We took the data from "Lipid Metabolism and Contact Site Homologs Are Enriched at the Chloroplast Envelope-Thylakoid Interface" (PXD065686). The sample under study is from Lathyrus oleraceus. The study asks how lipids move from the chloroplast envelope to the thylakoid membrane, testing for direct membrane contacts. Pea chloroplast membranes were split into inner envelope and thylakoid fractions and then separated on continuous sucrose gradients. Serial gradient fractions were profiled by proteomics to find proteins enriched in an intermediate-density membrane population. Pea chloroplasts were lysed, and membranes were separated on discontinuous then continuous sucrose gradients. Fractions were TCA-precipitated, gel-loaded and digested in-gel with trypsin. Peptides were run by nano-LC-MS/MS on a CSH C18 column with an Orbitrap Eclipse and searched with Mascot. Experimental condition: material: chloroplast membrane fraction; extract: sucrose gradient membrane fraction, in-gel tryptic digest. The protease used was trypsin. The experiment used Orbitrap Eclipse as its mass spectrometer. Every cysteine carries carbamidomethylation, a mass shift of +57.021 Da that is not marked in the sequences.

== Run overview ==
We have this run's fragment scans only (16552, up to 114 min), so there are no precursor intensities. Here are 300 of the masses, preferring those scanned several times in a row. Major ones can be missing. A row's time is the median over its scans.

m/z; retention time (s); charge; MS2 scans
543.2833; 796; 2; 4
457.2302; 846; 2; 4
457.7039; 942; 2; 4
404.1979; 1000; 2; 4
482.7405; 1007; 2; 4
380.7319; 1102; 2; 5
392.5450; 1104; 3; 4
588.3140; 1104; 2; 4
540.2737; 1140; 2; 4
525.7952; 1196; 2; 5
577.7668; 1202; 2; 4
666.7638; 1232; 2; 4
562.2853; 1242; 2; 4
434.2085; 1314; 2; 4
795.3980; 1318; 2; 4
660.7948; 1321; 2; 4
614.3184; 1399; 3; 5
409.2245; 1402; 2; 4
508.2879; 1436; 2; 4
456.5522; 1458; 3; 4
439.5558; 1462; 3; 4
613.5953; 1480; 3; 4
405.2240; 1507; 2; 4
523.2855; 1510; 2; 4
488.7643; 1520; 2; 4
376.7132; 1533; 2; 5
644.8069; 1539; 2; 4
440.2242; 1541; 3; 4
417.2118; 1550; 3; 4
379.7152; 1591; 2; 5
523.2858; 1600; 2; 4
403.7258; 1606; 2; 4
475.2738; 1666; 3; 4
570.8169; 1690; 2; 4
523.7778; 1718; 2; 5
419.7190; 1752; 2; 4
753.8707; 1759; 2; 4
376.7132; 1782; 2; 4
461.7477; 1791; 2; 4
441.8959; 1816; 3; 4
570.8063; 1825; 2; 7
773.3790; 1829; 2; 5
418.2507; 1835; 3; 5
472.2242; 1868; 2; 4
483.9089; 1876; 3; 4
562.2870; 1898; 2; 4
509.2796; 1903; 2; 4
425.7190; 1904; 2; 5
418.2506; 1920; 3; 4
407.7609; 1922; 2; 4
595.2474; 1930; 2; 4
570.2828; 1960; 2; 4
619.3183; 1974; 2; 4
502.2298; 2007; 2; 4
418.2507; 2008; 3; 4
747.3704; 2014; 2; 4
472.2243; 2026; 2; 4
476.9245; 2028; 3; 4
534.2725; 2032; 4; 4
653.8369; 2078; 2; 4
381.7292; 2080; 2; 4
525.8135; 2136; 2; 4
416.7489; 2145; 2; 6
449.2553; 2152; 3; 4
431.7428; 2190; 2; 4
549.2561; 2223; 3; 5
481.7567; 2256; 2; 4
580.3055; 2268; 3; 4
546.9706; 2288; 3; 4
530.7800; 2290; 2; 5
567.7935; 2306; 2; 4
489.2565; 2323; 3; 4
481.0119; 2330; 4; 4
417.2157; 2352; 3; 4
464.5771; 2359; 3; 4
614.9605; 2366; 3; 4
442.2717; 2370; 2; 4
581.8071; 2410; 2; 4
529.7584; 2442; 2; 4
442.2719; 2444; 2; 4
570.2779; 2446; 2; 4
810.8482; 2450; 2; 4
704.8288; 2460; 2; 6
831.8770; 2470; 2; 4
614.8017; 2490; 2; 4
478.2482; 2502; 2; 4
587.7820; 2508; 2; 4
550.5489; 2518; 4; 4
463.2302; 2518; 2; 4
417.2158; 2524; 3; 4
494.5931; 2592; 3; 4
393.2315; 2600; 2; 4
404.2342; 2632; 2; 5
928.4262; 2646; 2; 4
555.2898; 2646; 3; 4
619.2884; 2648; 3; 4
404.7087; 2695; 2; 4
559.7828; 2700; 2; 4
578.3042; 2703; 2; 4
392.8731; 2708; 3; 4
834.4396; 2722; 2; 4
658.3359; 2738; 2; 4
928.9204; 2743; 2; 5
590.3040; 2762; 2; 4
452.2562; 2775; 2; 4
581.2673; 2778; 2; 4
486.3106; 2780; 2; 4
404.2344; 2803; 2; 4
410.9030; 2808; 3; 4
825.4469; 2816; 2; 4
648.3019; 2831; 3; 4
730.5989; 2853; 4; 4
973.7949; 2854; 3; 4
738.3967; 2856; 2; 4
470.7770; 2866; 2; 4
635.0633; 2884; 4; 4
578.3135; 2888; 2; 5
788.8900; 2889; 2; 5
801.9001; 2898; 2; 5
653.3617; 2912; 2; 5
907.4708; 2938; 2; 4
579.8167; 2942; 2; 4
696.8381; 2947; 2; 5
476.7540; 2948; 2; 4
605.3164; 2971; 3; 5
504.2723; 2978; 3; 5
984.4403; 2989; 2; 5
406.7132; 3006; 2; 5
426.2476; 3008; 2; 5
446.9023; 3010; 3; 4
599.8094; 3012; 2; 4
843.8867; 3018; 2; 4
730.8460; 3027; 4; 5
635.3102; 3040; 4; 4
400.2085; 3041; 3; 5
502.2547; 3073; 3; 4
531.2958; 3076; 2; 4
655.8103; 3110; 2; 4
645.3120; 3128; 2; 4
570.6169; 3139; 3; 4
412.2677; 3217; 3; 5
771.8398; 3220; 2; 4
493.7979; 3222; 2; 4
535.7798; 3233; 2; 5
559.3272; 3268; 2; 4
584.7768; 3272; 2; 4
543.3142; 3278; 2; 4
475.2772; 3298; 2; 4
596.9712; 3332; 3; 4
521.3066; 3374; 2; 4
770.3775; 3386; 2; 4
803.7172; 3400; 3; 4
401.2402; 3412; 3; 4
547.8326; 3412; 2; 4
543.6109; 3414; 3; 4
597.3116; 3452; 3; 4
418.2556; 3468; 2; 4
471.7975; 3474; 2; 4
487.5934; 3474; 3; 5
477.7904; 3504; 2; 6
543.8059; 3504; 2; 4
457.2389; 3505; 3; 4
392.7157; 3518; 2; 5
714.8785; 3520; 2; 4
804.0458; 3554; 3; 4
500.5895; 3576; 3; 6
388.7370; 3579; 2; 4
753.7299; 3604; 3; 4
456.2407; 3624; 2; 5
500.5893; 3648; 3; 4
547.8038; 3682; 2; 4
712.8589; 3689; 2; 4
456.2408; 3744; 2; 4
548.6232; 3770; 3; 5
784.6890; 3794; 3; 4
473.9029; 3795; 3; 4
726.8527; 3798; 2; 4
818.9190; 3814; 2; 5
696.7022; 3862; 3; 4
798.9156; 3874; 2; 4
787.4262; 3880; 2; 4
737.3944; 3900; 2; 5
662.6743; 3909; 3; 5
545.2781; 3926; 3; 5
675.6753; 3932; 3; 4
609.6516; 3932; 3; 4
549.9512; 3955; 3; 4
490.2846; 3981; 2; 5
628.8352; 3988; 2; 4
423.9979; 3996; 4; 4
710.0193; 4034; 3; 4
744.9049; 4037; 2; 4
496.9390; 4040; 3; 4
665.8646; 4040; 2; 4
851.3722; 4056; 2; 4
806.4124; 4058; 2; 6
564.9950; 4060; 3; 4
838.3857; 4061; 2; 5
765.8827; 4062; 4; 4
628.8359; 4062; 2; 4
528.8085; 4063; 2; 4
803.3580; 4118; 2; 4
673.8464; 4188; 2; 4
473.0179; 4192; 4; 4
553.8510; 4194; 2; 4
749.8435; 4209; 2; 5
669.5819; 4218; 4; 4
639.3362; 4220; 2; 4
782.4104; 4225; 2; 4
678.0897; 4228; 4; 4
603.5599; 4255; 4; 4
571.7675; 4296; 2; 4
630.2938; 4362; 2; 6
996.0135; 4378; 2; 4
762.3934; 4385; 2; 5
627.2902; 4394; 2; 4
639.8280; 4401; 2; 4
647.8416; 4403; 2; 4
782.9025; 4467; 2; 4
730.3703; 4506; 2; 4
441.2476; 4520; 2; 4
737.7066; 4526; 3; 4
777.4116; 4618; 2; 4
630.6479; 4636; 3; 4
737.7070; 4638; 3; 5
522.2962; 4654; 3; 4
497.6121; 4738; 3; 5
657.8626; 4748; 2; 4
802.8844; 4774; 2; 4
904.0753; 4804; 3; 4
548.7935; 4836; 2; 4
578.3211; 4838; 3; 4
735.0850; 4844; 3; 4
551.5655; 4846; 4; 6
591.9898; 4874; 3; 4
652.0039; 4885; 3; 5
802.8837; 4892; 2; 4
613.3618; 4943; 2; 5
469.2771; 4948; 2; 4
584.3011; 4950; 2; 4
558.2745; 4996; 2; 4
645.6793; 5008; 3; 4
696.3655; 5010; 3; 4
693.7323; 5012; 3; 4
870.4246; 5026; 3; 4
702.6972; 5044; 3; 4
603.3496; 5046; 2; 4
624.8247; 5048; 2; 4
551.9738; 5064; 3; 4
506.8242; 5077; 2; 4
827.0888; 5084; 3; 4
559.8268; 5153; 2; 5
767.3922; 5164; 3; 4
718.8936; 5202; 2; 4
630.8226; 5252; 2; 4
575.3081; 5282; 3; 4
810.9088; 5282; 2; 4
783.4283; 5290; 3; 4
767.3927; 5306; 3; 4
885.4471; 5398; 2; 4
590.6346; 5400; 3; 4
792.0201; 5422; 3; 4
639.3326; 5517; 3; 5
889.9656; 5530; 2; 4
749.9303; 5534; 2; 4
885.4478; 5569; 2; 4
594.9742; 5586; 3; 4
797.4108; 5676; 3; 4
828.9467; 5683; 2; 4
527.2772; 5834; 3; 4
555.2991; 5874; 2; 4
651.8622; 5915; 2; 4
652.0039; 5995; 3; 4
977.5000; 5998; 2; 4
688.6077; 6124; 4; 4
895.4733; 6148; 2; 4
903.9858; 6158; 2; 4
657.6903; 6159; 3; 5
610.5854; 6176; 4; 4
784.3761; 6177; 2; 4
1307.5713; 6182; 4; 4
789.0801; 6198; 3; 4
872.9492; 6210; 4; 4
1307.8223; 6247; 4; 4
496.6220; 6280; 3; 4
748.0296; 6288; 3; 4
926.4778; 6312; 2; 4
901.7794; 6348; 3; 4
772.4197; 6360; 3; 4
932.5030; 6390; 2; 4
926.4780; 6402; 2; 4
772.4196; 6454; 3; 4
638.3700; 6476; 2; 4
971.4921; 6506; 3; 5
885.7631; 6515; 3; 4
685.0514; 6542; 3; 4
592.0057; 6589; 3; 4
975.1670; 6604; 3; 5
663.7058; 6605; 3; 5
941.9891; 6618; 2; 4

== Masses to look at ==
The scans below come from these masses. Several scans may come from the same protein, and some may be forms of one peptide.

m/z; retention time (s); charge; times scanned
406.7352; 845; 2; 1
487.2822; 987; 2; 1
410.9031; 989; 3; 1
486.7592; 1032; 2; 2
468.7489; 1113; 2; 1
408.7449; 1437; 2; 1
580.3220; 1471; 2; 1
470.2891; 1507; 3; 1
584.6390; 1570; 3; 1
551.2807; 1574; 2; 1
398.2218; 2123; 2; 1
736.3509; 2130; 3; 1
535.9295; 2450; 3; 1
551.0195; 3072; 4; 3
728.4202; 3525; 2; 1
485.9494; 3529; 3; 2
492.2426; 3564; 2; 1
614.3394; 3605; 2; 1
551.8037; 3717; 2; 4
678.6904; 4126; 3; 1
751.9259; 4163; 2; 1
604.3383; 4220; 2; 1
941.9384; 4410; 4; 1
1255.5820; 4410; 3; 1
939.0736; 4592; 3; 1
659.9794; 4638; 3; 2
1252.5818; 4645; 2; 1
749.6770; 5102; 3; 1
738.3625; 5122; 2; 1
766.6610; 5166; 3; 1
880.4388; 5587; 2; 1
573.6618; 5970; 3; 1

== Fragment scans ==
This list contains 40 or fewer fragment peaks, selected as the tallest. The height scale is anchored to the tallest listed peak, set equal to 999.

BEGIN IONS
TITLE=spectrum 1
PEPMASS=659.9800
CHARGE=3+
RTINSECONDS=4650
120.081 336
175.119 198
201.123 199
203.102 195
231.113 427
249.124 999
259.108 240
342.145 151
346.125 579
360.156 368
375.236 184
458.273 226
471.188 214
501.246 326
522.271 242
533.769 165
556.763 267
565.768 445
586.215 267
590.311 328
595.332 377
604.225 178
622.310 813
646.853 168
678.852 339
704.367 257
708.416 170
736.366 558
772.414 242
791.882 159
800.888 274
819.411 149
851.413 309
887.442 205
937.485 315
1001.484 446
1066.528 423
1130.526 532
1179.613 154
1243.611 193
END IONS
Fragment ions: 249.124: a2, 622.310: y10^2, 346.125: int TED, 736.366: y12^2, 1130.526: y9, 1001.484: y8, 565.768: y9^2, 1066.528: y9-64, 595.332: y5-64, 360.156: b3-18, 678.852: y11^2, 120.081: imm(F), 590.311: y10-64^2, 501.246: y8^2, 937.485: y8-64, 851.413: y14^2, 800.888: y13^2, 556.763: y9-18^2, 704.367: y12-64^2, 522.271: y4, 772.414: y6, 259.108: b2-18, 458.273: y4-64, 887.442: y7, 201.123: int TV, 175.119: y1, 1243.611: y10, 375.236: y3, 604.225: b5-18, 708.416: y6-64, 646.853: y11-64^2, 533.769: y9-64^2, 791.882: y13-18^2, 1179.613: y10-64, 819.411: y14-64^2
Best match: EFTEDLLENDIHM(+15.99)TVR (prob. 99%)
Protein: Chalcone isomerase domain-containing protein (KIW84_032202, A0A9D4XV48)

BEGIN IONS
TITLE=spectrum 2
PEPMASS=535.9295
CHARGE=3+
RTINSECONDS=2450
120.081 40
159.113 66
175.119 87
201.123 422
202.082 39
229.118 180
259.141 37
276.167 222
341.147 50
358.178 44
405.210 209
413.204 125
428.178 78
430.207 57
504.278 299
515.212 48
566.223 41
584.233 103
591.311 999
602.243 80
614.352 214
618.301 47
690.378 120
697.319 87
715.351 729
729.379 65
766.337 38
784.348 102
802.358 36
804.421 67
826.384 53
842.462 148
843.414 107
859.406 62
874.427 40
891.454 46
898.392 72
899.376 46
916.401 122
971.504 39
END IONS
Fragment ions: 591.311: y5, 201.123: int SL, 504.278: y4, 276.167: y2, 405.210: y3, 229.118: int VE, 916.401: b9, 690.378: y6, 584.233: b6-18, 784.348: b8-18, 175.119: y1, 697.319: b7-18, 602.243: b6, 428.178: b4, 898.392: b9-18, 804.421: y7, 341.147: int PDQ, 515.212: b5, 899.376: b9-17, 891.454: y8, 874.427: y8-17, 202.082: int SN, 259.141: y2-17, 802.358: b8
Best match: SPDQSSLSNVSVETR (prob. 99%)
Protein: Transmembrane protein (KIW84_056748, A0A9D4WZ66)

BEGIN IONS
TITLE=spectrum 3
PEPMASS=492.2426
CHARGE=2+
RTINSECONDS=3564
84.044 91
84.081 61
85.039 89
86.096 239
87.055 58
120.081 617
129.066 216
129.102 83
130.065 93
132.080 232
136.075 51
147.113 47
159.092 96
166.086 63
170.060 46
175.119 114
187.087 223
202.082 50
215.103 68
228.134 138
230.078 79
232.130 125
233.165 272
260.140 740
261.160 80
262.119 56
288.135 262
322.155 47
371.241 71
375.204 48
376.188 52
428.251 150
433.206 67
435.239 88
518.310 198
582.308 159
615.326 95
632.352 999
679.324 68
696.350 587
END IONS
Fragment ions: 632.352: y5-64, 260.140: a2, 120.081: imm(F), 696.350: y5, 233.165: int FI-28, 288.135: b2, 86.096: imm(L/I), 518.310: y4-64, 582.308: y4, 175.119: y1, 159.092: imm(W), 435.239: y3, 261.160: int FI, 371.241: y3-64, 679.324: y5-17, 433.206: y6-17^2, 87.055: imm(N), 262.119: int NF, 375.204: int NFI, 322.155: y2
Best match: TWNFIM(+15.99)R (prob. 99%)
Protein: SOUL heme-binding family protein (KIW84_010657, A0A9D5BA31)

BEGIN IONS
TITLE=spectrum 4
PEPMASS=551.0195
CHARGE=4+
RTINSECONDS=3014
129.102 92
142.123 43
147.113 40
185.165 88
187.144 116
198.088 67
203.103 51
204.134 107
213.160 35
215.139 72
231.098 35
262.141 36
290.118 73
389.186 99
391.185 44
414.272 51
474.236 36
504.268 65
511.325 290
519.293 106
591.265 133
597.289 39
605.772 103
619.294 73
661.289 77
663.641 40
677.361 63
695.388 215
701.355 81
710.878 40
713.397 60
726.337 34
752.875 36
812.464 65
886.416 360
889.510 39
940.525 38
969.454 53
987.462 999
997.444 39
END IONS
Fragment ions: no ion series assigned
Best match: no confident match

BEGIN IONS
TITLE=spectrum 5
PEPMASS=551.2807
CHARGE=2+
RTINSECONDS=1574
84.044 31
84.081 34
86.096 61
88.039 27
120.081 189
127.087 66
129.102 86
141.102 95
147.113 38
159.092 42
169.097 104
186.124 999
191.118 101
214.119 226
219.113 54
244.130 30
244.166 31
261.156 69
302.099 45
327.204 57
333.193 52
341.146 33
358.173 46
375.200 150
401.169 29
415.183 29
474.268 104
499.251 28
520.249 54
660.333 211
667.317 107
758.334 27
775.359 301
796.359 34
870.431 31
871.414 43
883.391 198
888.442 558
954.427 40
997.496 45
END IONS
Fragment ions: 186.124: a2, 888.442: y8, 775.359: y7, 214.119: b2, 660.333: y6, 375.200: y3, 474.268: y4, 129.102: y1-18, 261.156: y2, 86.096: imm(L/I), 327.204: b3, 358.173: y3-17, 302.099: int DGE, 871.414: y8-17, 147.113: y1, 84.081: imm(K-17), 84.044: imm(E-18), 870.431: y8-18, 244.130: y2-17, 401.169: int DGEV, 415.183: int LDGE, 499.251: b5, 88.039: imm(D), 758.334: y7-17
Best match: NVLDGEVNNK (prob. 99%)
Protein: Serine/threonine-protein kinase stn8 (KIW84_025577, A0A9D5BDA9)

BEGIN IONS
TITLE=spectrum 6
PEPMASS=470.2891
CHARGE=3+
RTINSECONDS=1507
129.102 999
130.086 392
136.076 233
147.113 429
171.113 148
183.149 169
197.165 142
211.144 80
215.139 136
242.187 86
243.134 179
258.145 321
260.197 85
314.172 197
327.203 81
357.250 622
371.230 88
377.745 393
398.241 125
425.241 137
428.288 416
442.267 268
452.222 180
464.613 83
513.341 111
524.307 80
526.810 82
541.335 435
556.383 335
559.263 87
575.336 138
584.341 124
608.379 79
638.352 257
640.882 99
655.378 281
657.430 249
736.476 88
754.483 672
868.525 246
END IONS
Fragment ions: 129.102: y1-18, 754.483: y7, 357.250: y3, 541.335: b5, 147.113: y1, 428.288: y4, 377.745: y7^2, 130.086: y1-17, 556.383: y5, 655.378: b6, 442.267: b4, 638.352: b6-17, 657.430: y6, 868.525: y8, 314.172: int LEA, 243.134: int LE, 183.149: int PL-28, 171.113: int AV, 575.336: b11^2, 425.241: b4-17, 215.139: int LE-28, 398.241: int PTKA, 584.341: y11^2, 513.341: a5, 640.882: y12^2, 371.230: b3, 736.476: y7-18, 242.187: b2, 260.197: y2, 464.613: precursor-17^3, 526.810: b10^2, 327.203: int PTK, 211.144: int PL, 524.307: b5-17, 608.379: int PTKAPL
Best match: KLEAVNPTKAPLK (prob. 99%)
Protein: Plastid-lipid-associated protein 4 (KIW84_015819, A0A9D5BRU4)

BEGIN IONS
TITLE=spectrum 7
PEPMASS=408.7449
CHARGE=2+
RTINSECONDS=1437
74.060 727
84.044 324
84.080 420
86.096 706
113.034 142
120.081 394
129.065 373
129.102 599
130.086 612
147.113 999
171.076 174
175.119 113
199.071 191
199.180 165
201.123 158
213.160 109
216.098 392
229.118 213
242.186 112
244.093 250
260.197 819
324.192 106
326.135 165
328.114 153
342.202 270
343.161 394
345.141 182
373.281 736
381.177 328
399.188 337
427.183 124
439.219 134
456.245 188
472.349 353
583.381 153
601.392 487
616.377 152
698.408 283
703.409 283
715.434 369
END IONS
Fragment ions: 147.113: y1, 260.197: y2, 373.281: y3, 74.060: a1, 86.096: imm(L/I), 130.086: y1-17, 129.102: y1-18, 601.392: y5, 84.080: imm(K-17), 343.161: int NEV, 216.098: b2, 715.434: y6, 472.349: y4, 84.044: imm(E-18), 698.408: y6-17, 342.202: int EVL, 244.093: int NE, 229.118: int EV, 199.071: b2-17, 456.245: int NEVL, 345.141: b3, 201.123: int EV-28, 583.381: y5-18, 328.114: b3-17, 427.183: b4-17, 242.186: y2-18, 213.160: int VL, 324.192: int EVL-18
Best match: TNEVLLK (prob. 99%)
Protein: Enoyl reductase (ER) domain-containing protein (KIW84_074707, A0A9D5A093)

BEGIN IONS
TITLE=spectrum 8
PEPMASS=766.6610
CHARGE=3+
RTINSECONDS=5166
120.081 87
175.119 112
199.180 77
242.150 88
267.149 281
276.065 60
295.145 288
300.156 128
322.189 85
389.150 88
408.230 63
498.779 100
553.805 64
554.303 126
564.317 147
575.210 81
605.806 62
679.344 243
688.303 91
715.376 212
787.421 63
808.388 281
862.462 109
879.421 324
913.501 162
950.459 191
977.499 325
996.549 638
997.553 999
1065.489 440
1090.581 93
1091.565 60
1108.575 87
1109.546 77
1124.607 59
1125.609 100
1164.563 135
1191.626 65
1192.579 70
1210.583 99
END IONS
Fragment ions: no ion series assigned
Best match: no reliable match

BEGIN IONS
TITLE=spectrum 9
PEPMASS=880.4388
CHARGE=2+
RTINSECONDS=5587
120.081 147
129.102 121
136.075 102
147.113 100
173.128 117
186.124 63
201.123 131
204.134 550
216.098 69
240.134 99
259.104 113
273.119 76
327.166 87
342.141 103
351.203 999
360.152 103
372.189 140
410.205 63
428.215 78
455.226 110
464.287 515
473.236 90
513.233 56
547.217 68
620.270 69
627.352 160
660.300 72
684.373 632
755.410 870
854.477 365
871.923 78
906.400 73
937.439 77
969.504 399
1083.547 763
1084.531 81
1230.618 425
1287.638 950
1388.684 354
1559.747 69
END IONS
Fragment ions: 351.203: y3, 1287.638: y12, 755.410: y7, 1083.547: y10, 684.373: y6, 204.134: y2, 464.287: y4, 1230.618: y11, 969.504: y9, 854.477: y8, 1388.684: y13, 627.352: y5, 120.081: imm(F), 372.189: b4, 201.123: b2, 129.102: y1-18, 173.128: a2, 259.104: int SGN, 455.226: b5-18, 360.152: int SGNT, 136.075: imm(Y), 147.113: y1, 240.134: b3-18, 473.236: b5, 871.923: precursor-17^2, 273.119: int GNT, 906.400: b9, 660.300: b7-17, 1559.747: y15, 216.098: int NT, 186.124: y2-18, 513.233: b6-17
Best match: LSGNTGFNDVAGYIFGK (prob. 99%)
Protein: SOUL heme-binding family protein (KIW84_010657, A0A9D5BA31)

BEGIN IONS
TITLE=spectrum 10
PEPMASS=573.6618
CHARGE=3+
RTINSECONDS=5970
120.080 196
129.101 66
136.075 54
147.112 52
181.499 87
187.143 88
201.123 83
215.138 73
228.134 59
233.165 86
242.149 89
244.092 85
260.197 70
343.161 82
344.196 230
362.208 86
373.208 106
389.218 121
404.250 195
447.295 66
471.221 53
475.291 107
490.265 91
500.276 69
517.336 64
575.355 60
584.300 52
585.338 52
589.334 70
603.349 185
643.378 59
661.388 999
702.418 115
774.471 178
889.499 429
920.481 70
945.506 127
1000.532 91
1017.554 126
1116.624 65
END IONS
Fragment ions: 661.388: y7, 889.499: y9, 344.196: b3-18, 120.080: imm(F), 404.250: y4, 603.349: b5, 774.471: y8, 945.506: b8, 1017.554: y10, 389.218: int FLQ, 702.418: b6, 475.291: b4, 490.265: int TFLQ, 1000.532: y10-17, 242.149: int LQ, 187.143: a2, 362.208: b3, 244.092: int QD, 201.123: int IS, 343.161: int VQD, 215.138: b2, 260.197: y2, 500.276: y10-18^2, 129.101: y1-18, 447.295: a4, 1116.624: y11, 517.336: y5, 575.355: a5, 643.378: y7-18, 228.134: int QV, 471.221: int QVQD, 585.338: b5-18, 147.112: y1
Best match: ITFLQVQDISGLGSLK (prob. 99%)
Protein: Uncharacterized protein (KIW84_064018, A0A9D5AAH8)

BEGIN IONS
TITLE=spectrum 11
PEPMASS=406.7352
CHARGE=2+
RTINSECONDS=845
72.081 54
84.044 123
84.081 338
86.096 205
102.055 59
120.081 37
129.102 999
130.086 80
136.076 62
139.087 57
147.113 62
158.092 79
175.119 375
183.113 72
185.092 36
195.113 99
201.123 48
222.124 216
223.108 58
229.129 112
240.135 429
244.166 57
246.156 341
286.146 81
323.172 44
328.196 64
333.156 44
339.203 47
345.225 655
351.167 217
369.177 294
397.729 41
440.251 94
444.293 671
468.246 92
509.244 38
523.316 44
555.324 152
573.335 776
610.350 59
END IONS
Fragment ions: 573.335: y5, 444.293: y4, 345.225: y3, 240.135: b2, 175.119: y1, 246.156: y2, 84.081: imm(K-17), 369.177: b3, 351.167: b3-18, 222.124: b2-18, 555.324: y5-18, 84.044: a1, 229.129: y2-17, 440.251: a4, 468.246: b4, 158.092: y1-17, 328.196: y3-17, 102.055: imm(E), 223.108: b2-17, 72.081: imm(V), 397.729: precursor-18^2
Best match: (-17.03)-QKEVVAR (prob. 99%)
Protein: Uncharacterized protein (KIW84_064018, A0A9D5AAH8)

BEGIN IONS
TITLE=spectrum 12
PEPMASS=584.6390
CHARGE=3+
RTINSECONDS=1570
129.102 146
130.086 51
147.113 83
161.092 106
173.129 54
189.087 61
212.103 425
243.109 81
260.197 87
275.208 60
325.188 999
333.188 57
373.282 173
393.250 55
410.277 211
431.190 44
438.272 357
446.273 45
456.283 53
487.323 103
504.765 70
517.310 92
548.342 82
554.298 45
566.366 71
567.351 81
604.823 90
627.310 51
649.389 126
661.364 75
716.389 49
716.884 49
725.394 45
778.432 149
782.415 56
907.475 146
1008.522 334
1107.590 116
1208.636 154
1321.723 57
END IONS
Fragment ions: 1008.522: y9, 1208.636: y11, 778.432: y7, 129.102: y1-18, 907.475: y8, 649.389: y6, 1107.590: y10, 161.092: a2, 604.823: y11^2, 147.113: y1, 548.342: y5, 243.109: int NQ, 661.364: y12^2, 504.765: y9^2, 189.087: b2, 275.208: y2, 1321.723: y12, 782.415: y14^2, 130.086: y1-17, 627.310: b6-18, 716.884: y13-17^2, 716.389: y13-18^2, 725.394: y13^2, 554.298: y10^2, 431.190: b4
Best match: TSNQLTVTEETSSVKK (prob. 99%)
Protein: NusG-like N-terminal domain-containing protein (KIW84_076627, A0A9D5A1E2)

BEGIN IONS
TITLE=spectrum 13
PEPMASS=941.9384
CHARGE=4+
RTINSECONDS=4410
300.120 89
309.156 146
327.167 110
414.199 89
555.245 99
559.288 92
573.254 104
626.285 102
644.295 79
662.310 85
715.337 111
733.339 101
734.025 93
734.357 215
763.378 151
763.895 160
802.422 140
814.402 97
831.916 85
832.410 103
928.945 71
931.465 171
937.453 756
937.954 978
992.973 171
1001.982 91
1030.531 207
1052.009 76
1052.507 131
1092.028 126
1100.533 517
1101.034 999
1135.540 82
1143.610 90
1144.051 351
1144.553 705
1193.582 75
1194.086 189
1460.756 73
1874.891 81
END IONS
Fragment ions: 1101.034: y19^2 M+1, 937.954: y16^2 M+1, 937.453: y16^2, 1144.553: y20^2 M+1, 1100.533: y19^2, 1144.051: y20^2, 734.357: y19^3 M+1, 1030.531: y8, 1194.086: y21^2 M+1, 931.465: y7, 992.973: y17-17^2, 309.156: int PTQ-18, 802.422: y6, 1052.507: y18^2 M+1, 1092.028: y19-17^2, 327.167: int PTQ, 573.254: b6-18, 832.410: b9, 733.339: b8, 814.402: b9-18, 734.025: y19^3, 559.288: y4, 1143.610: y9, 300.120: b3-18, 414.199: int SPTQ, 1135.540: y20-17^2, 644.295: b7-18, 1052.009: y18^2, 1193.582: y21^2, 928.945: y16-17^2
Best match: STESSVAAVESDSEVSPTQPDSDSTQIVESRPWEK (prob. 90%)
Protein: 50S ribosomal protein L21, chloroplastic (KIW84_065065, A0A9D4WEE1)

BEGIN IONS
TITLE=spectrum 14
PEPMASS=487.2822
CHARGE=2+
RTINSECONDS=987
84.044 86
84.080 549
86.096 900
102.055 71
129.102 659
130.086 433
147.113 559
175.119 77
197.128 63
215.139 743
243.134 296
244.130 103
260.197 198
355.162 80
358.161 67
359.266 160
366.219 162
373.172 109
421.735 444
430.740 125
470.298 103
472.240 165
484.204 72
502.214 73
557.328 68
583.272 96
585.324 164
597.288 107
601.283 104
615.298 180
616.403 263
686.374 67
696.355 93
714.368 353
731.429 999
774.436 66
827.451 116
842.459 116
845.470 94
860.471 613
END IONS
Fragment ions: 731.429: y6, 86.096: imm(L/I), 215.139: a2, 129.102: y1-18, 860.471: y7, 147.113: y1, 84.080: imm(K-17), 421.735: y7-18^2, 130.086: y1-17, 714.368: b6, 243.134: b2, 616.403: y5, 260.197: y2, 615.298: b5, 472.240: int DKEV, 366.219: y6^2, 359.266: y3, 430.740: y7^2, 827.451: b7, 842.459: y7-18, 373.172: int EDK, 597.288: b5-18, 244.130: int DK, 470.298: y4-18, 696.355: b6-18, 84.044: imm(E-18), 355.162: int EDK-18, 502.214: int EDKE, 102.055: imm(E), 358.161: b3, 686.374: a6
Best match: LEDKEVLK (prob. 99%)
Protein: 30S ribosomal protein S31, chloroplastic (KIW84_076719, A0A9D4VYL0)

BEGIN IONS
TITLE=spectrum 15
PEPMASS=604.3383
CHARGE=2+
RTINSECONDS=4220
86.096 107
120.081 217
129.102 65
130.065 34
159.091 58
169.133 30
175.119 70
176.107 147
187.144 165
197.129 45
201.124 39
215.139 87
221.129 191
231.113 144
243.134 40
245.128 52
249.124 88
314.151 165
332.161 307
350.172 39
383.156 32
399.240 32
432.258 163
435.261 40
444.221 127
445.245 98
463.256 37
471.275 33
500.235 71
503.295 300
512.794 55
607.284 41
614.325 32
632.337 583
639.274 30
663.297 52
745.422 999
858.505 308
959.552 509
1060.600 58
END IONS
Fragment ions: 745.422: y7, 632.337: y6, 959.552: y9, 858.505: y8, 332.161: b3-18, 503.295: y5, 120.081: imm(F), 221.129: a2, 187.144: int TI-28, 432.258: y4, 231.113: b2-18, 86.096: imm(L/I), 445.245: b4-18, 249.124: b2, 215.139: int TI, 175.119: y1, 1060.600: y10, 245.128: y2-17, 197.129: int TI-18, 243.134: int IE, 435.261: a4, 350.172: b3, 201.124: int LS, 463.256: b4, 471.275: y9-18^2, 614.325: y6-18
Best match: FTTIIEAGLSR (prob. 99%)
Protein: Transmembrane protein (KIW84_056748, A0A9D4WZ66)

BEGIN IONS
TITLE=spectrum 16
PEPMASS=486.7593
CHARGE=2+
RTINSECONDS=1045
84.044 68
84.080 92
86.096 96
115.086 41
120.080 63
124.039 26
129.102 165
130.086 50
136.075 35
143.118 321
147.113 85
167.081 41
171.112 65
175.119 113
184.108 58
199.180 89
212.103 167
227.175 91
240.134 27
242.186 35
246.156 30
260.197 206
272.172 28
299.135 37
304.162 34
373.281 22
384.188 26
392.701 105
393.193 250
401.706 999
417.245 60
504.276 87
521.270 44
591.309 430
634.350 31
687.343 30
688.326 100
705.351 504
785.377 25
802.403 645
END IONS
Fragment ions: 401.706: y7^2, 802.403: y7, 705.351: y6, 591.309: y5, 143.118: a2, 393.193: y7-17^2, 212.103: int PN, 175.119: y1, 392.701: y7-18^2, 688.326: y6-17, 86.096: imm(L/I), 504.276: y4, 84.044: imm(E-18), 171.112: b2, 417.245: y3, 184.108: int PN-28, 299.135: int PNS, 304.162: y2, 687.343: y6-18, 785.377: y7-17
Best match: AVPNSSLER (prob. 99%)
Protein: Large ribosomal subunit protein uL14c (rpl14, D5MAM6)

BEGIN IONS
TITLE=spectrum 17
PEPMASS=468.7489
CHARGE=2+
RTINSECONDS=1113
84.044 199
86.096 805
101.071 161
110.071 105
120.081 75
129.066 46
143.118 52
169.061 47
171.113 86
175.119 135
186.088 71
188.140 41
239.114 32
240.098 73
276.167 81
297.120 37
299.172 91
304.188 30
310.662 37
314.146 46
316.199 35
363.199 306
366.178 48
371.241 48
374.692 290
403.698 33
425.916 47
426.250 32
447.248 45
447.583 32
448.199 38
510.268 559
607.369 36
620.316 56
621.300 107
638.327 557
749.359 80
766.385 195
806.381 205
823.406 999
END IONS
Fragment ions: 823.406: y7, 86.096: imm(L/I), 510.268: y4, 638.327: y5, 363.199: y3, 374.692: y6-18^2, 806.381: y7-17, 84.044: imm(Q-17), 766.385: y6, 101.071: imm(Q), 175.119: y1, 621.300: y5-17, 299.172: b3, 171.113: b2, 276.167: y2, 749.359: y6-17, 120.081: imm(F), 186.088: int GQ, 620.316: y5-18, 143.118: a2, 314.146: int GQQ, 310.662: y5-18^2, 403.698: y7-17^2
Best match: IGQQFSTR (prob. 99%)
Protein: Protein ACTIVITY OF BC1 COMPLEX KINASE 8 (KIW84_071400, A0A9D4VIQ1)

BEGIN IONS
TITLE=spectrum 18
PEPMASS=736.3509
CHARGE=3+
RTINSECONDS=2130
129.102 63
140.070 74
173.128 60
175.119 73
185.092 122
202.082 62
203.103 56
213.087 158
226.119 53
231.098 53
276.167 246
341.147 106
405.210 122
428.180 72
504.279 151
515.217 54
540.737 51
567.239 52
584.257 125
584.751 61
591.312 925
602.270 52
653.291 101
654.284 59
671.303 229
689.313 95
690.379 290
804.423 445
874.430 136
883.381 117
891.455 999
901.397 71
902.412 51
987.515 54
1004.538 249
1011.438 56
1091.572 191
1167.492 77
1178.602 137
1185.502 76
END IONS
Compared with scan 2, the neutral mass is about 601.26 Da heavier. Shared peaks include that scan's y1, y2, y3, y4, y5, y6, y7 and y8.
Fragment ions: 891.455: y8, 591.312: y5, 804.423: y7, 690.379: y6, 1004.538: y9, 276.167: y2, 671.303: b6-18, 1091.572: y10, 213.087: b2-18, 504.279: y4, 1178.602: y11, 874.430: y8-17, 185.092: int SP, 405.210: y3, 883.381: b8-18, 341.147: int PDQ, 689.313: b6, 1185.502: b11-18, 175.119: y1, 428.180: int SPDQ, 901.397: b8, 202.082: int SN, 203.103: a2, 1011.438: b9-18, 987.515: y9-17, 231.098: b2
Best match: ETENKSPDQSSLSNVSVETR (prob. 99%)
Protein: Transmembrane protein (KIW84_056748, A0A9D4WZ66)

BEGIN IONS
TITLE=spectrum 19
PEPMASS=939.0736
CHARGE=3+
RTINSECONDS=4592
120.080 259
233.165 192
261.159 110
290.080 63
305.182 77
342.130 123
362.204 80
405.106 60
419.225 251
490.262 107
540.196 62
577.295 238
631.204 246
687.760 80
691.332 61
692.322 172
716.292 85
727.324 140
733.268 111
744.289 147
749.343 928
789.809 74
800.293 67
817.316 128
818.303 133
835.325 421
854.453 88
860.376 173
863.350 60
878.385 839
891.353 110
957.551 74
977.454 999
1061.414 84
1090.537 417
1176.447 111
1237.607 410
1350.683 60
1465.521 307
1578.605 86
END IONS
Fragment ions: 977.454: y11, 749.343: y9, 878.385: y10, 835.325: b8, 1090.537: y12, 1237.607: y13, 1465.521: b13, 120.080: imm(F), 419.225: y5, 631.204: int PEDCE, 577.295: y7, 233.165: int IF-28, 860.376: y10-18, 692.322: y8, 744.289: int PEDCEI, 818.303: b8-17, 817.316: b8-18, 342.130: int PED, 1176.447: b11, 261.159: int IF, 490.262: y6, 1578.605: b14, 1061.414: b10, 362.204: y4, 305.182: y3, 290.080: int CE, 1350.683: y14, 405.106: int EDC
Best match: LADCSSSNPEDCEIFIVEGDSAGGSAK (prob. 99%)
Protein: DNA gyrase subunit B (KIW84_032669, A0A9D4XYK5)

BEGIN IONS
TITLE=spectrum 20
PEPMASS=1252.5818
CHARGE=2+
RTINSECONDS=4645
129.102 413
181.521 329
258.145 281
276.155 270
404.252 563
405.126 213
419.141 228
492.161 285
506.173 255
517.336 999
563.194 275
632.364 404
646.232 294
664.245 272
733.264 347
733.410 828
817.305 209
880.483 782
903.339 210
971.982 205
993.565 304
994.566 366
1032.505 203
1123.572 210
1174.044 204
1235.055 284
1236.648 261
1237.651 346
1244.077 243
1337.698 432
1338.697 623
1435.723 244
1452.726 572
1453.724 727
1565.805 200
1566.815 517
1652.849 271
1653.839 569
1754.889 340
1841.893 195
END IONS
Fragment ions: 517.336: y4, 733.410: y6, 880.483: y7, 1453.724: y12 M+1, 1338.697: y11 M+1, 1452.726: y12, 404.252: y3, 1337.698: y11, 129.102: y1-18, 632.364: y5, 994.566: y8 M+1, 733.264: b8-18, 1237.651: y10 M+1, 993.565: y8, 646.232: b7-18, 258.145: y2-18, 563.194: b6, 664.245: b7, 1652.849: y14, 276.155: y2, 1236.648: y10, 1244.077: precursor-17^2, 419.141: int SDDT, 405.126: int SSDD, 1565.805: y13
Best match: ASSSDDTSTSLDTNELFTDLKEK (prob. 99%)
Protein: Cyanobacterial aminoacyl-tRNA synthetase CAAD domain-containing protein (KIW84_030197, A0A9D4XMP0)

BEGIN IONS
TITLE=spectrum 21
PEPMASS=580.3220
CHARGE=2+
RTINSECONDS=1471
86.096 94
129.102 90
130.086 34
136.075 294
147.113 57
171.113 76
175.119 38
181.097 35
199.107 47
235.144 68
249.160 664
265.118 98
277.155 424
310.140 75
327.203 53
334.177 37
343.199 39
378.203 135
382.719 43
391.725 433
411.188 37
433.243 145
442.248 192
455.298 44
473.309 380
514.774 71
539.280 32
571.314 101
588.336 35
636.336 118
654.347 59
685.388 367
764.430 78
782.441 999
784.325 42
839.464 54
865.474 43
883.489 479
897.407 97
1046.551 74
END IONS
Fragment ions: 782.441: y7, 249.160: a2, 883.489: y8, 391.725: y7^2, 277.155: b2, 473.309: y4, 685.388: y6, 136.075: imm(Y), 442.248: y8^2, 433.243: y8-18^2, 378.203: b3, 636.336: int PPDPTK, 571.314: precursor-18^2, 265.118: int YT, 86.096: imm(L/I), 129.102: y1-18, 764.430: y7-18, 171.113: int TP-28, 310.140: int PPD, 1046.551: y9, 514.774: y9-18^2, 147.113: y1, 327.203: int PTK, 199.107: int TP, 455.298: y4-18, 382.719: y7-18^2, 865.474: y8-18, 343.199: y6^2, 411.188: int TPPD, 588.336: y5, 181.097: int TP-18, 130.086: y1-17, 539.280: int PDPTK
Best match: IYTPPDPTKK (prob. 99%)
Protein: 30S ribosomal protein S31, chloroplastic (KIW84_076719, A0A9D4VYL0)

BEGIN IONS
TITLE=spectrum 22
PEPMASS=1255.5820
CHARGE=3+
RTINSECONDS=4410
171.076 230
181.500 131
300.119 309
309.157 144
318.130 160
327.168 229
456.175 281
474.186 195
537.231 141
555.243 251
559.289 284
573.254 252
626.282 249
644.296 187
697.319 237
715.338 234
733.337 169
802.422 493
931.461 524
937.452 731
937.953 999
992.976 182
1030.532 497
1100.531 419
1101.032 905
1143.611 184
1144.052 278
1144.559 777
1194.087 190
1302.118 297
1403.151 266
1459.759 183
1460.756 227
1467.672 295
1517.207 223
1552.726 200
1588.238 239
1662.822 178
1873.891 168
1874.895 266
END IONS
The same neutral mass as scan 13, at another charge and at about the same time. Shared peaks include that scan's y4, y6, y7, y8, y9, y16^2, y19^2 and y20^2.
Fragment ions: 937.953: y16^2 M+1, 1101.032: y19^2 M+1, 937.452: y16^2, 931.461: y7, 1030.532: y8, 802.422: y6, 1100.531: y19^2, 300.119: b3-18, 559.289: y4, 1144.052: y20^2, 1874.895: y16 M+1, 573.254: b6-18, 626.282: int PTQPDS, 171.076: b2-18, 327.168: int PTQ, 1460.756: y12 M+1, 474.186: b5-18, 644.296: b7-18, 1143.611: y9, 1459.759: y12, 992.976: y17-17^2, 733.337: b8, 1873.891: y16, 318.130: b3, 309.157: int PTQ-18
Best match: STESSVAAVESDSEVSPTQPDSDSTQIVESRPWEK (prob. 90%)
Protein: 50S ribosomal protein L21, chloroplastic (KIW84_065065, A0A9D4WEE1)

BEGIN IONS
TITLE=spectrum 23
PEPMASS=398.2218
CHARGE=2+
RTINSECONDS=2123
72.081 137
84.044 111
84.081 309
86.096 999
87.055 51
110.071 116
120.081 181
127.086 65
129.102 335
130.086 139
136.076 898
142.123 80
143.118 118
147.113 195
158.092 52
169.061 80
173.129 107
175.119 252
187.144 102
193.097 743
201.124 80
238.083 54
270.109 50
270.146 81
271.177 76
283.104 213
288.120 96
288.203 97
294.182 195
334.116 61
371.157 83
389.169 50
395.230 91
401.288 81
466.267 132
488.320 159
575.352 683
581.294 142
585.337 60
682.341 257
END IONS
Fragment ions: 86.096: imm(L/I), 136.076: imm(Y), 193.097: a2, 575.352: y5, 175.119: y1, 488.320: y4, 173.129: int SL-28, 288.203: y2, 401.288: y3, 201.124: int SL, 271.177: y2-17, 158.092: y1-17
Best match: GYSSLLR (prob. 90%)
Protein: Peptidase M16C associated domain-containing protein (KIW84_046508, A0A9D4XR61)

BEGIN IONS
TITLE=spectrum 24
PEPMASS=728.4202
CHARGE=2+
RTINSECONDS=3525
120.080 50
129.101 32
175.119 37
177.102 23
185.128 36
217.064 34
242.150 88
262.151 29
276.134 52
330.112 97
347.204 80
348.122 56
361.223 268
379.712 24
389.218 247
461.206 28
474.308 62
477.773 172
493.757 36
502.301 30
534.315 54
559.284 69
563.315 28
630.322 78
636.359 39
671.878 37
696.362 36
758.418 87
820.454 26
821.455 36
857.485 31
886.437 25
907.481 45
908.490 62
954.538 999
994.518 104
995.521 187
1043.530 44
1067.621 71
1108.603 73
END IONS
Fragment ions: 954.538: y9, 361.223: a4, 389.218: b4, 477.773: y9^2, 242.150: b3, 758.418: y7, 347.204: y3, 630.322: y6, 1067.621: y10, 559.284: y5, 474.308: a5, 534.315: y10^2, 276.134: int AGF, 120.080: imm(F), 636.359: y12^2, 175.119: y1, 671.878: y13^2, 185.128: b2, 857.485: y8, 502.301: b5, 379.712: y7^2
Best match: IAGFIPVKAPDTAR (prob. 99%)
Protein: Plastid-lipid-associated protein 4 (KIW84_015819, A0A9D5BRU4)

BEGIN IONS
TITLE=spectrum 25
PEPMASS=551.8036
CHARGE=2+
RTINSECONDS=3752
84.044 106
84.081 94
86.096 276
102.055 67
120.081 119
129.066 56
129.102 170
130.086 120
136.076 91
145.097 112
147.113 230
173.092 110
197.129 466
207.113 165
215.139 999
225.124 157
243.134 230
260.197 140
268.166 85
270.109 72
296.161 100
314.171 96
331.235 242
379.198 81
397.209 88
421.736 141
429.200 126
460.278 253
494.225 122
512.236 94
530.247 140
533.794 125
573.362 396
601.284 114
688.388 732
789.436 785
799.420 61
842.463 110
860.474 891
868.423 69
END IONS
Fragment ions: 215.139: a2, 860.474: y8, 789.436: y7, 688.388: y6, 573.362: y5, 86.096: imm(L/I), 460.278: y4, 331.235: y3, 147.113: y1, 243.134: b2, 129.102: y1-18, 225.124: b2-18, 421.736: y8-18^2, 260.197: y2, 530.247: b5, 429.200: int DIEA, 130.086: y1-17, 145.097: int AT-28, 173.092: int AT, 842.463: y8-18, 84.044: imm(E-18), 296.161: b3-18, 314.171: b3, 512.236: b5-18, 84.081: imm(K-17), 397.209: b4-18, 102.055: a1
Best match: ELATDIEALK (prob. 99%)
Protein: Cyanobacterial aminoacyl-tRNA synthetase CAAD domain-containing protein (KIW84_030197, A0A9D4XMP0)

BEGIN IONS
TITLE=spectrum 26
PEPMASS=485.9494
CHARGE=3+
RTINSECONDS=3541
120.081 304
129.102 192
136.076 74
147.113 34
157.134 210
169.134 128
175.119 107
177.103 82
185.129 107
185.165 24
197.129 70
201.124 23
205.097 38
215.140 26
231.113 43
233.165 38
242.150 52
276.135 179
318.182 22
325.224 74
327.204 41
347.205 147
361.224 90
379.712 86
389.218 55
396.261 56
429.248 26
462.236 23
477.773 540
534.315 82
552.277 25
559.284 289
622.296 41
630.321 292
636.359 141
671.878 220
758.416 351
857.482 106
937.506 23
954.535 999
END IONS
The same neutral mass as scan 24, in a different charge state and at about the same time. The peaks in common include that scan's y7, y7^2, y8, y9, y9^2, y10^2, y12^2 and y13^2.
Fragment ions: 954.535: y9, 477.773: y9^2, 758.416: y7, 120.081: imm(F), 630.321: y6, 559.284: y5, 671.878: y13^2, 157.134: a2, 276.135: int AGF, 347.205: y3, 636.359: y12^2, 169.134: int PV-28, 185.129: b2, 175.119: y1, 857.482: y8, 361.224: a4, 379.712: y7^2, 177.103: int GF-28, 534.315: y10^2, 325.224: int PVK, 197.129: int PV, 396.261: int PVKA, 389.218: b4, 242.150: b3, 205.097: int GF, 429.248: y8^2, 462.236: y4, 937.506: y9-17, 318.182: int GFI
Best match: IAGFIPVKAPDTAR (prob. 99%)
Protein: Plastid-lipid-associated protein 4 (KIW84_015819, A0A9D5BRU4)

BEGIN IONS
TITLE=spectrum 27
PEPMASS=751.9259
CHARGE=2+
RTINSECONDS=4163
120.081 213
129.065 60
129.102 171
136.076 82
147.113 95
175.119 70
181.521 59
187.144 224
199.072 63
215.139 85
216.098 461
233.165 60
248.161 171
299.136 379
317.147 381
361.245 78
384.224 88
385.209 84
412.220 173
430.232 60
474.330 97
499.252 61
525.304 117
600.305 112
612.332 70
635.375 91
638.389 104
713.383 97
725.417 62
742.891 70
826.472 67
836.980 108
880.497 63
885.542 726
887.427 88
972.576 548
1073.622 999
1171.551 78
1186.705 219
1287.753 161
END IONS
Fragment ions: 1073.622: y10, 885.542: y8, 972.576: y9, 216.098: b2, 317.147: b3, 299.136: b3-18, 187.144: int TL-28, 1186.705: y11, 412.220: b4-18, 129.102: y1-18, 248.161: y2, 1287.753: y12, 525.304: int PSNLL, 600.305: b6-18, 638.389: int PSNLLI, 474.330: y4, 147.113: y1, 635.375: y12-18^2, 215.139: int TL, 361.245: y3, 199.072: b2-17, 430.232: b4
Best match: TNTLTSPSNLLITK (prob. 99%)
Protein: Pyruvate dehydrogenase E1 component subunit alpha (KIW84_030066, A0A9D4XM73)

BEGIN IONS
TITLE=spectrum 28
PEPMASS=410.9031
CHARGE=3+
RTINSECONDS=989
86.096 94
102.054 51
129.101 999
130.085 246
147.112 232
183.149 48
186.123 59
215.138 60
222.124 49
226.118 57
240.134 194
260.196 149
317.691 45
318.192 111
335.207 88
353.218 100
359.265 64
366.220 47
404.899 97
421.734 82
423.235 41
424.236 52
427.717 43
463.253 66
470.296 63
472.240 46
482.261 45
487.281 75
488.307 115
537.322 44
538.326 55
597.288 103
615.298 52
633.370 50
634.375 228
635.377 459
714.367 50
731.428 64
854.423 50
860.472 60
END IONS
Against scan 14, the neutral mass is about 257.14 Da heavier. The peaks in common include scan 14's y1, y2, y3, y6, y6^2 and y7. Moved by the same mass: scan 14's b3 to 615.298 (b5 here).
Fragment ions: 129.101: y1-18, 130.085: y1-17, 147.112: y1, 240.134: b2-18, 260.196: y2, 488.307: y4, 597.288: b5-18, 353.218: b3-18, 404.899: precursor-18^3, 86.096: imm(L/I), 421.734: y7-18^2, 487.281: y8^2, 731.428: y6, 359.265: y3, 470.296: y4-18, 860.472: y7, 615.298: b5, 102.054: a1, 854.423: b7-18, 366.220: y6^2, 472.240: int DKEV, 482.261: b4-18, 427.717: b7-18^2
Best match: EKLEDKEVLK (prob. 99%)
Protein: 30S ribosomal protein S31, chloroplastic (KIW84_076719, A0A9D4VYL0)

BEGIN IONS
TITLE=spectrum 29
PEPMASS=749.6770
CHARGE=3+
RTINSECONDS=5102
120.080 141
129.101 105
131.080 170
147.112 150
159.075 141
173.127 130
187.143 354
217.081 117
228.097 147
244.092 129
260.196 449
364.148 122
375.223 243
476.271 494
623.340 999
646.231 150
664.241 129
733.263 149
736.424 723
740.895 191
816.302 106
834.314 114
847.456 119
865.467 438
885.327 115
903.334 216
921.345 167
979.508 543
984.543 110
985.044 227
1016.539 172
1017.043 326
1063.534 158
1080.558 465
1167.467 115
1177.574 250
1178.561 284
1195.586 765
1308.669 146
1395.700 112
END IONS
Relative to scan 20, the neutral mass is about 257.14 Da lighter. The peaks in common include scan 20's b7. Shifted by that mass: scan 20's y3 to 147.112 (y1 here), y4 to 260.196 (y2 here), y5 to 375.223 (y3 here), y6 to 476.271 (y4 here), y7 to 623.340 (y5 here).
Fragment ions: 623.340: y5, 1195.586: y10, 736.424: y6, 979.508: y8, 476.271: y4, 1080.558: y9, 260.196: y2, 865.467: y7, 1178.561: y10-17, 1177.574: y10-18, 375.223: y3, 131.080: a2, 921.345: b10-18, 1063.534: y9-17, 646.231: b7-18, 147.112: y1, 733.263: b8-18, 228.097: b3-18, 1308.669: y11, 159.075: b2, 120.080: imm(F), 664.241: b7, 244.092: int NE, 364.148: int FTD, 847.456: y7-18, 217.081: int DT, 1167.467: b12, 834.314: b9-18, 1395.700: y12, 129.101: y1-18
Best match: ASSSDDTSTSLDTNELFTDLK (prob. 99%)
Protein: Cyanobacterial aminoacyl-tRNA synthetase CAAD domain-containing protein (KIW84_030197, A0A9D4XMP0)

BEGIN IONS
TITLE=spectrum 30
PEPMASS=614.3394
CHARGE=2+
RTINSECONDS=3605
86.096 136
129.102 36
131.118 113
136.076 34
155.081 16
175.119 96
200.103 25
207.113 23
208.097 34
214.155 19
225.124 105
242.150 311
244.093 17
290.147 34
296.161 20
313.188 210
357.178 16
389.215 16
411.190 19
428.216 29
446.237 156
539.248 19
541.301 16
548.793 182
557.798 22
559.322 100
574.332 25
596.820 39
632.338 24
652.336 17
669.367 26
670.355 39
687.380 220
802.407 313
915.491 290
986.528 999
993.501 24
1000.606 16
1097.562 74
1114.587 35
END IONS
Fragment ions: 986.528: y9, 802.407: y7, 242.150: b2, 915.491: y8, 687.380: y6, 313.188: b3, 548.793: y10-18^2, 446.237: y4, 86.096: imm(L/I), 225.124: b2-17, 559.322: y5, 175.119: y1, 1097.562: y10-17, 670.355: y6-17, 1114.587: y10, 290.147: y2, 428.216: int QAID, 200.103: int QA, 557.798: y10^2, 296.161: b3-17, 214.155: a2, 244.093: int DQ, 652.336: b6-17, 389.215: y3, 541.301: b5, 357.178: int IDQ
Best match: IQAIDQLGVDR (prob. 50%); or IQALDQLGVDR (prob. 50%)
Protein: Protein ACTIVITY OF BC1 COMPLEX KINASE 8 (KIW84_071400, A0A9D4VIQ1)

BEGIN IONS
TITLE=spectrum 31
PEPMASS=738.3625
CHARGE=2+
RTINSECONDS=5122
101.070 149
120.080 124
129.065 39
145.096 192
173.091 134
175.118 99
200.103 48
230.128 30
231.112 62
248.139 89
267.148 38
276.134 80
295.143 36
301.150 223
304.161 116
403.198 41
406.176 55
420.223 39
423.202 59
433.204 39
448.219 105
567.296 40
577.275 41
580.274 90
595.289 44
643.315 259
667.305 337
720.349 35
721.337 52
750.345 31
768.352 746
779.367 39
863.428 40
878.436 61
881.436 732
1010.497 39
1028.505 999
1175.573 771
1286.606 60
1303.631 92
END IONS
Fragment ions: 1028.505: y8, 1175.573: y9, 768.352: y6, 881.436: y7, 667.305: y5, 643.315: y10-18^2, 301.150: b3, 145.096: a2, 101.070: imm(Q), 173.091: b2, 120.080: imm(F), 304.161: y2, 448.219: b4, 175.118: y1, 1303.631: y10, 580.274: y4, 248.139: int QF-28, 276.134: int QF, 878.436: b8-18, 1286.606: y10-17, 423.202: int QFF, 200.103: int AQ, 595.289: b5, 577.275: b5-18, 863.428: y7-18, 567.296: a5, 1010.497: y8-18, 433.204: y3, 420.223: a4, 267.148: int FF-28, 295.143: int FF, 750.345: y6-18
Best match: TAQFFLTSFEER (prob. 99%)
Protein: Protein ACTIVITY OF BC1 COMPLEX KINASE 8 (KIW84_071400, A0A9D4VIQ1)

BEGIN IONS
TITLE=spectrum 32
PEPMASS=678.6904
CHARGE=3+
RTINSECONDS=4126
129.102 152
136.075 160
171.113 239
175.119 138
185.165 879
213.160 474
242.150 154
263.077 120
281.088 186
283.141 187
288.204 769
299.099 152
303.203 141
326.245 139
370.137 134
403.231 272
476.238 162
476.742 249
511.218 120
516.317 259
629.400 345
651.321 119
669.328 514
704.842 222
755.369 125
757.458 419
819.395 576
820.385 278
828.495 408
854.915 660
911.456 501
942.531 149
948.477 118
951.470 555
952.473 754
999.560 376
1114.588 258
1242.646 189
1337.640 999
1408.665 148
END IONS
Fragment ions: 1337.640: y11, 185.165: a2, 854.915: y16^2, 819.395: y15^2, 669.328: y11^2, 911.456: y17^2, 213.160: b2, 820.385: y7, 704.842: y12^2, 136.075: imm(Y), 129.102: y1-18, 1408.665: y12, 303.203: y3, 326.245: b3, 755.369: y13^2, 948.477: y8
Best match: VIIAGATAPEYKWDTDGVK (prob. 99%)
Protein: Uncharacterized protein (KIW84_064018, A0A9D5AAH8)
Another precursor seems to contribute: LGADGNAQLLDIR (2+, m/z 678.37): 171.113: b2, 175.119: y1, 242.150: b3, 288.204: y2, 403.231: y3, 516.317: y4, 629.400: y5, 757.458: y6, 828.495: y7, 999.560: y9, 1114.588: y10, 1242.646: y12

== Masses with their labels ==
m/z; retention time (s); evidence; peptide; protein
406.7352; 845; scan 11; (-17.03)-QKEVVAR; Uncharacterized protein (A0A9D5AAH8)
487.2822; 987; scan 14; LEDKEVLK; 30S ribosomal protein S31, chloroplastic (A0A9D4VYL0)
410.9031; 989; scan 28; EKLEDKEVLK; 30S ribosomal protein S31, chloroplastic (A0A9D4VYL0)
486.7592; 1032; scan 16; AVPNSSLER; rpl14
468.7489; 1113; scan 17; IGQQFSTR; Protein ACTIVITY OF BC1 COMPLEX KINASE 8 (A0A9D4VIQ1)
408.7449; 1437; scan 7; TNEVLLK; Enoyl reductase (ER) domain-containing protein (A0A9D5A093)
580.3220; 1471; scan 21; IYTPPDPTKK; 30S ribosomal protein S31, chloroplastic (A0A9D4VYL0)
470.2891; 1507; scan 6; KLEAVNPTKAPLK; Plastid-lipid-associated protein 4 (A0A9D5BRU4)
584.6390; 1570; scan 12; TSNQLTVTEETSSVKK; NusG-like N-terminal domain-containing protein (A0A9D5A1E2)
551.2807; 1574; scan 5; NVLDGEVNNK; Serine/threonine-protein kinase stn8 (A0A9D5BDA9)
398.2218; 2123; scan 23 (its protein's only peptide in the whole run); GYSSLLR; Peptidase M16C associated domain-containing protein (A0A9D4XR61) (rests on one peptide)
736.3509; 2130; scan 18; ETENKSPDQSSLSNVSVETR; Transmembrane protein (A0A9D4WZ66)
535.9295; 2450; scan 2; SPDQSSLSNVSVETR; Transmembrane protein (A0A9D4WZ66)
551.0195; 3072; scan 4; unknown; -
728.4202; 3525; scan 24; IAGFIPVKAPDTAR; Plastid-lipid-associated protein 4 (A0A9D5BRU4)
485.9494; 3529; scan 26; IAGFIPVKAPDTAR; Plastid-lipid-associated protein 4 (A0A9D5BRU4)
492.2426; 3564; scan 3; TWNFIM(+15.99)R; SOUL heme-binding family protein (A0A9D5BA31)
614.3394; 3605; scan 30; IQAIDQLGVDR (I or L uncertain); Protein ACTIVITY OF BC1 COMPLEX KINASE 8 (A0A9D4VIQ1)
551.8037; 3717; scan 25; ELATDIEALK; Cyanobacterial aminoacyl-tRNA synthetase CAAD domain-containing protein (A0A9D4XMP0)
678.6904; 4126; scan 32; VIIAGATAPEYKWDTDGVK; Uncharacterized protein (A0A9D5AAH8)
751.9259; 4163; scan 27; TNTLTSPSNLLITK; Pyruvate dehydrogenase E1 component subunit alpha (A0A9D4XM73)
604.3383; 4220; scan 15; FTTIIEAGLSR; Transmembrane protein (A0A9D4WZ66)
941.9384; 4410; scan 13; STESSVAAVESDSEVSPTQPDSDSTQIVESRPWEK; 50S ribosomal protein L21, chloroplastic (A0A9D4WEE1)
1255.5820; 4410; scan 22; STESSVAAVESDSEVSPTQPDSDSTQIVESRPWEK; 50S ribosomal protein L21, chloroplastic (A0A9D4WEE1)
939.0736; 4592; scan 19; LADCSSSNPEDCEIFIVEGDSAGGSAK; DNA gyrase subunit B (A0A9D4XYK5)
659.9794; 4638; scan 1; EFTEDLLENDIHM(+15.99)TVR; Chalcone isomerase domain-containing protein (A0A9D4XV48)
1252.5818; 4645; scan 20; ASSSDDTSTSLDTNELFTDLKEK; Cyanobacterial aminoacyl-tRNA synthetase CAAD domain-containing protein (A0A9D4XMP0)
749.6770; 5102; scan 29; ASSSDDTSTSLDTNELFTDLK; Cyanobacterial aminoacyl-tRNA synthetase CAAD domain-containing protein (A0A9D4XMP0)
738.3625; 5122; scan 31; TAQFFLTSFEER; Protein ACTIVITY OF BC1 COMPLEX KINASE 8 (A0A9D4VIQ1)
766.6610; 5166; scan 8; unknown; -
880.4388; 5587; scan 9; LSGNTGFNDVAGYIFGK; SOUL heme-binding family protein (A0A9D5BA31)
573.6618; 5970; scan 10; ITFLQVQDISGLGSLK; Uncharacterized protein (A0A9D5AAH8)

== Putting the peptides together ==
- Scans 2, 15 and 18: 3 peptides of Transmembrane protein (KIW84_056748, A0A9D4WZ66). These scans cover residues 182-192 and 250-269 of its 288 residues.
- Scans 3 and 9: 2 peptides of SOUL heme-binding family protein (KIW84_010657, A0A9D5BA31). These scans cover residues 250-266 and 371-377 of its 390 residues.
- Scans 6, 24 and 26: 2 peptides of Plastid-lipid-associated protein 4 (KIW84_015819, A0A9D5BRU4). These scans cover residues 108-120 and 196-209 of its 245 residues.
- Scans 10, 11 and 32: 3 peptides of Uncharacterized protein (KIW84_064018, A0A9D5AAH8). These scans cover residues 122-128, 150-165 and 218-236 of its 247 residues.
- Scans 14, 21 and 28: 3 peptides of 30S ribosomal protein S31, chloroplastic (KIW84_076719, A0A9D4VYL0). These scans cover residues 127-146 of its 151 residues.
- Scans 17, 30 and 31: 3 peptides of Protein ACTIVITY OF BC1 COMPLEX KINASE 8 (KIW84_071400, A0A9D4VIQ1). These scans cover residues 225-232, 407-417 and 513-524 of its 748 residues.
- Scans 20, 25 and 29: 3 peptides of Cyanobacterial aminoacyl-tRNA synthetase CAAD domain-containing protein (KIW84_030197, A0A9D4XMP0). These scans cover residues 105-127 and 192-201 of its 208 residues.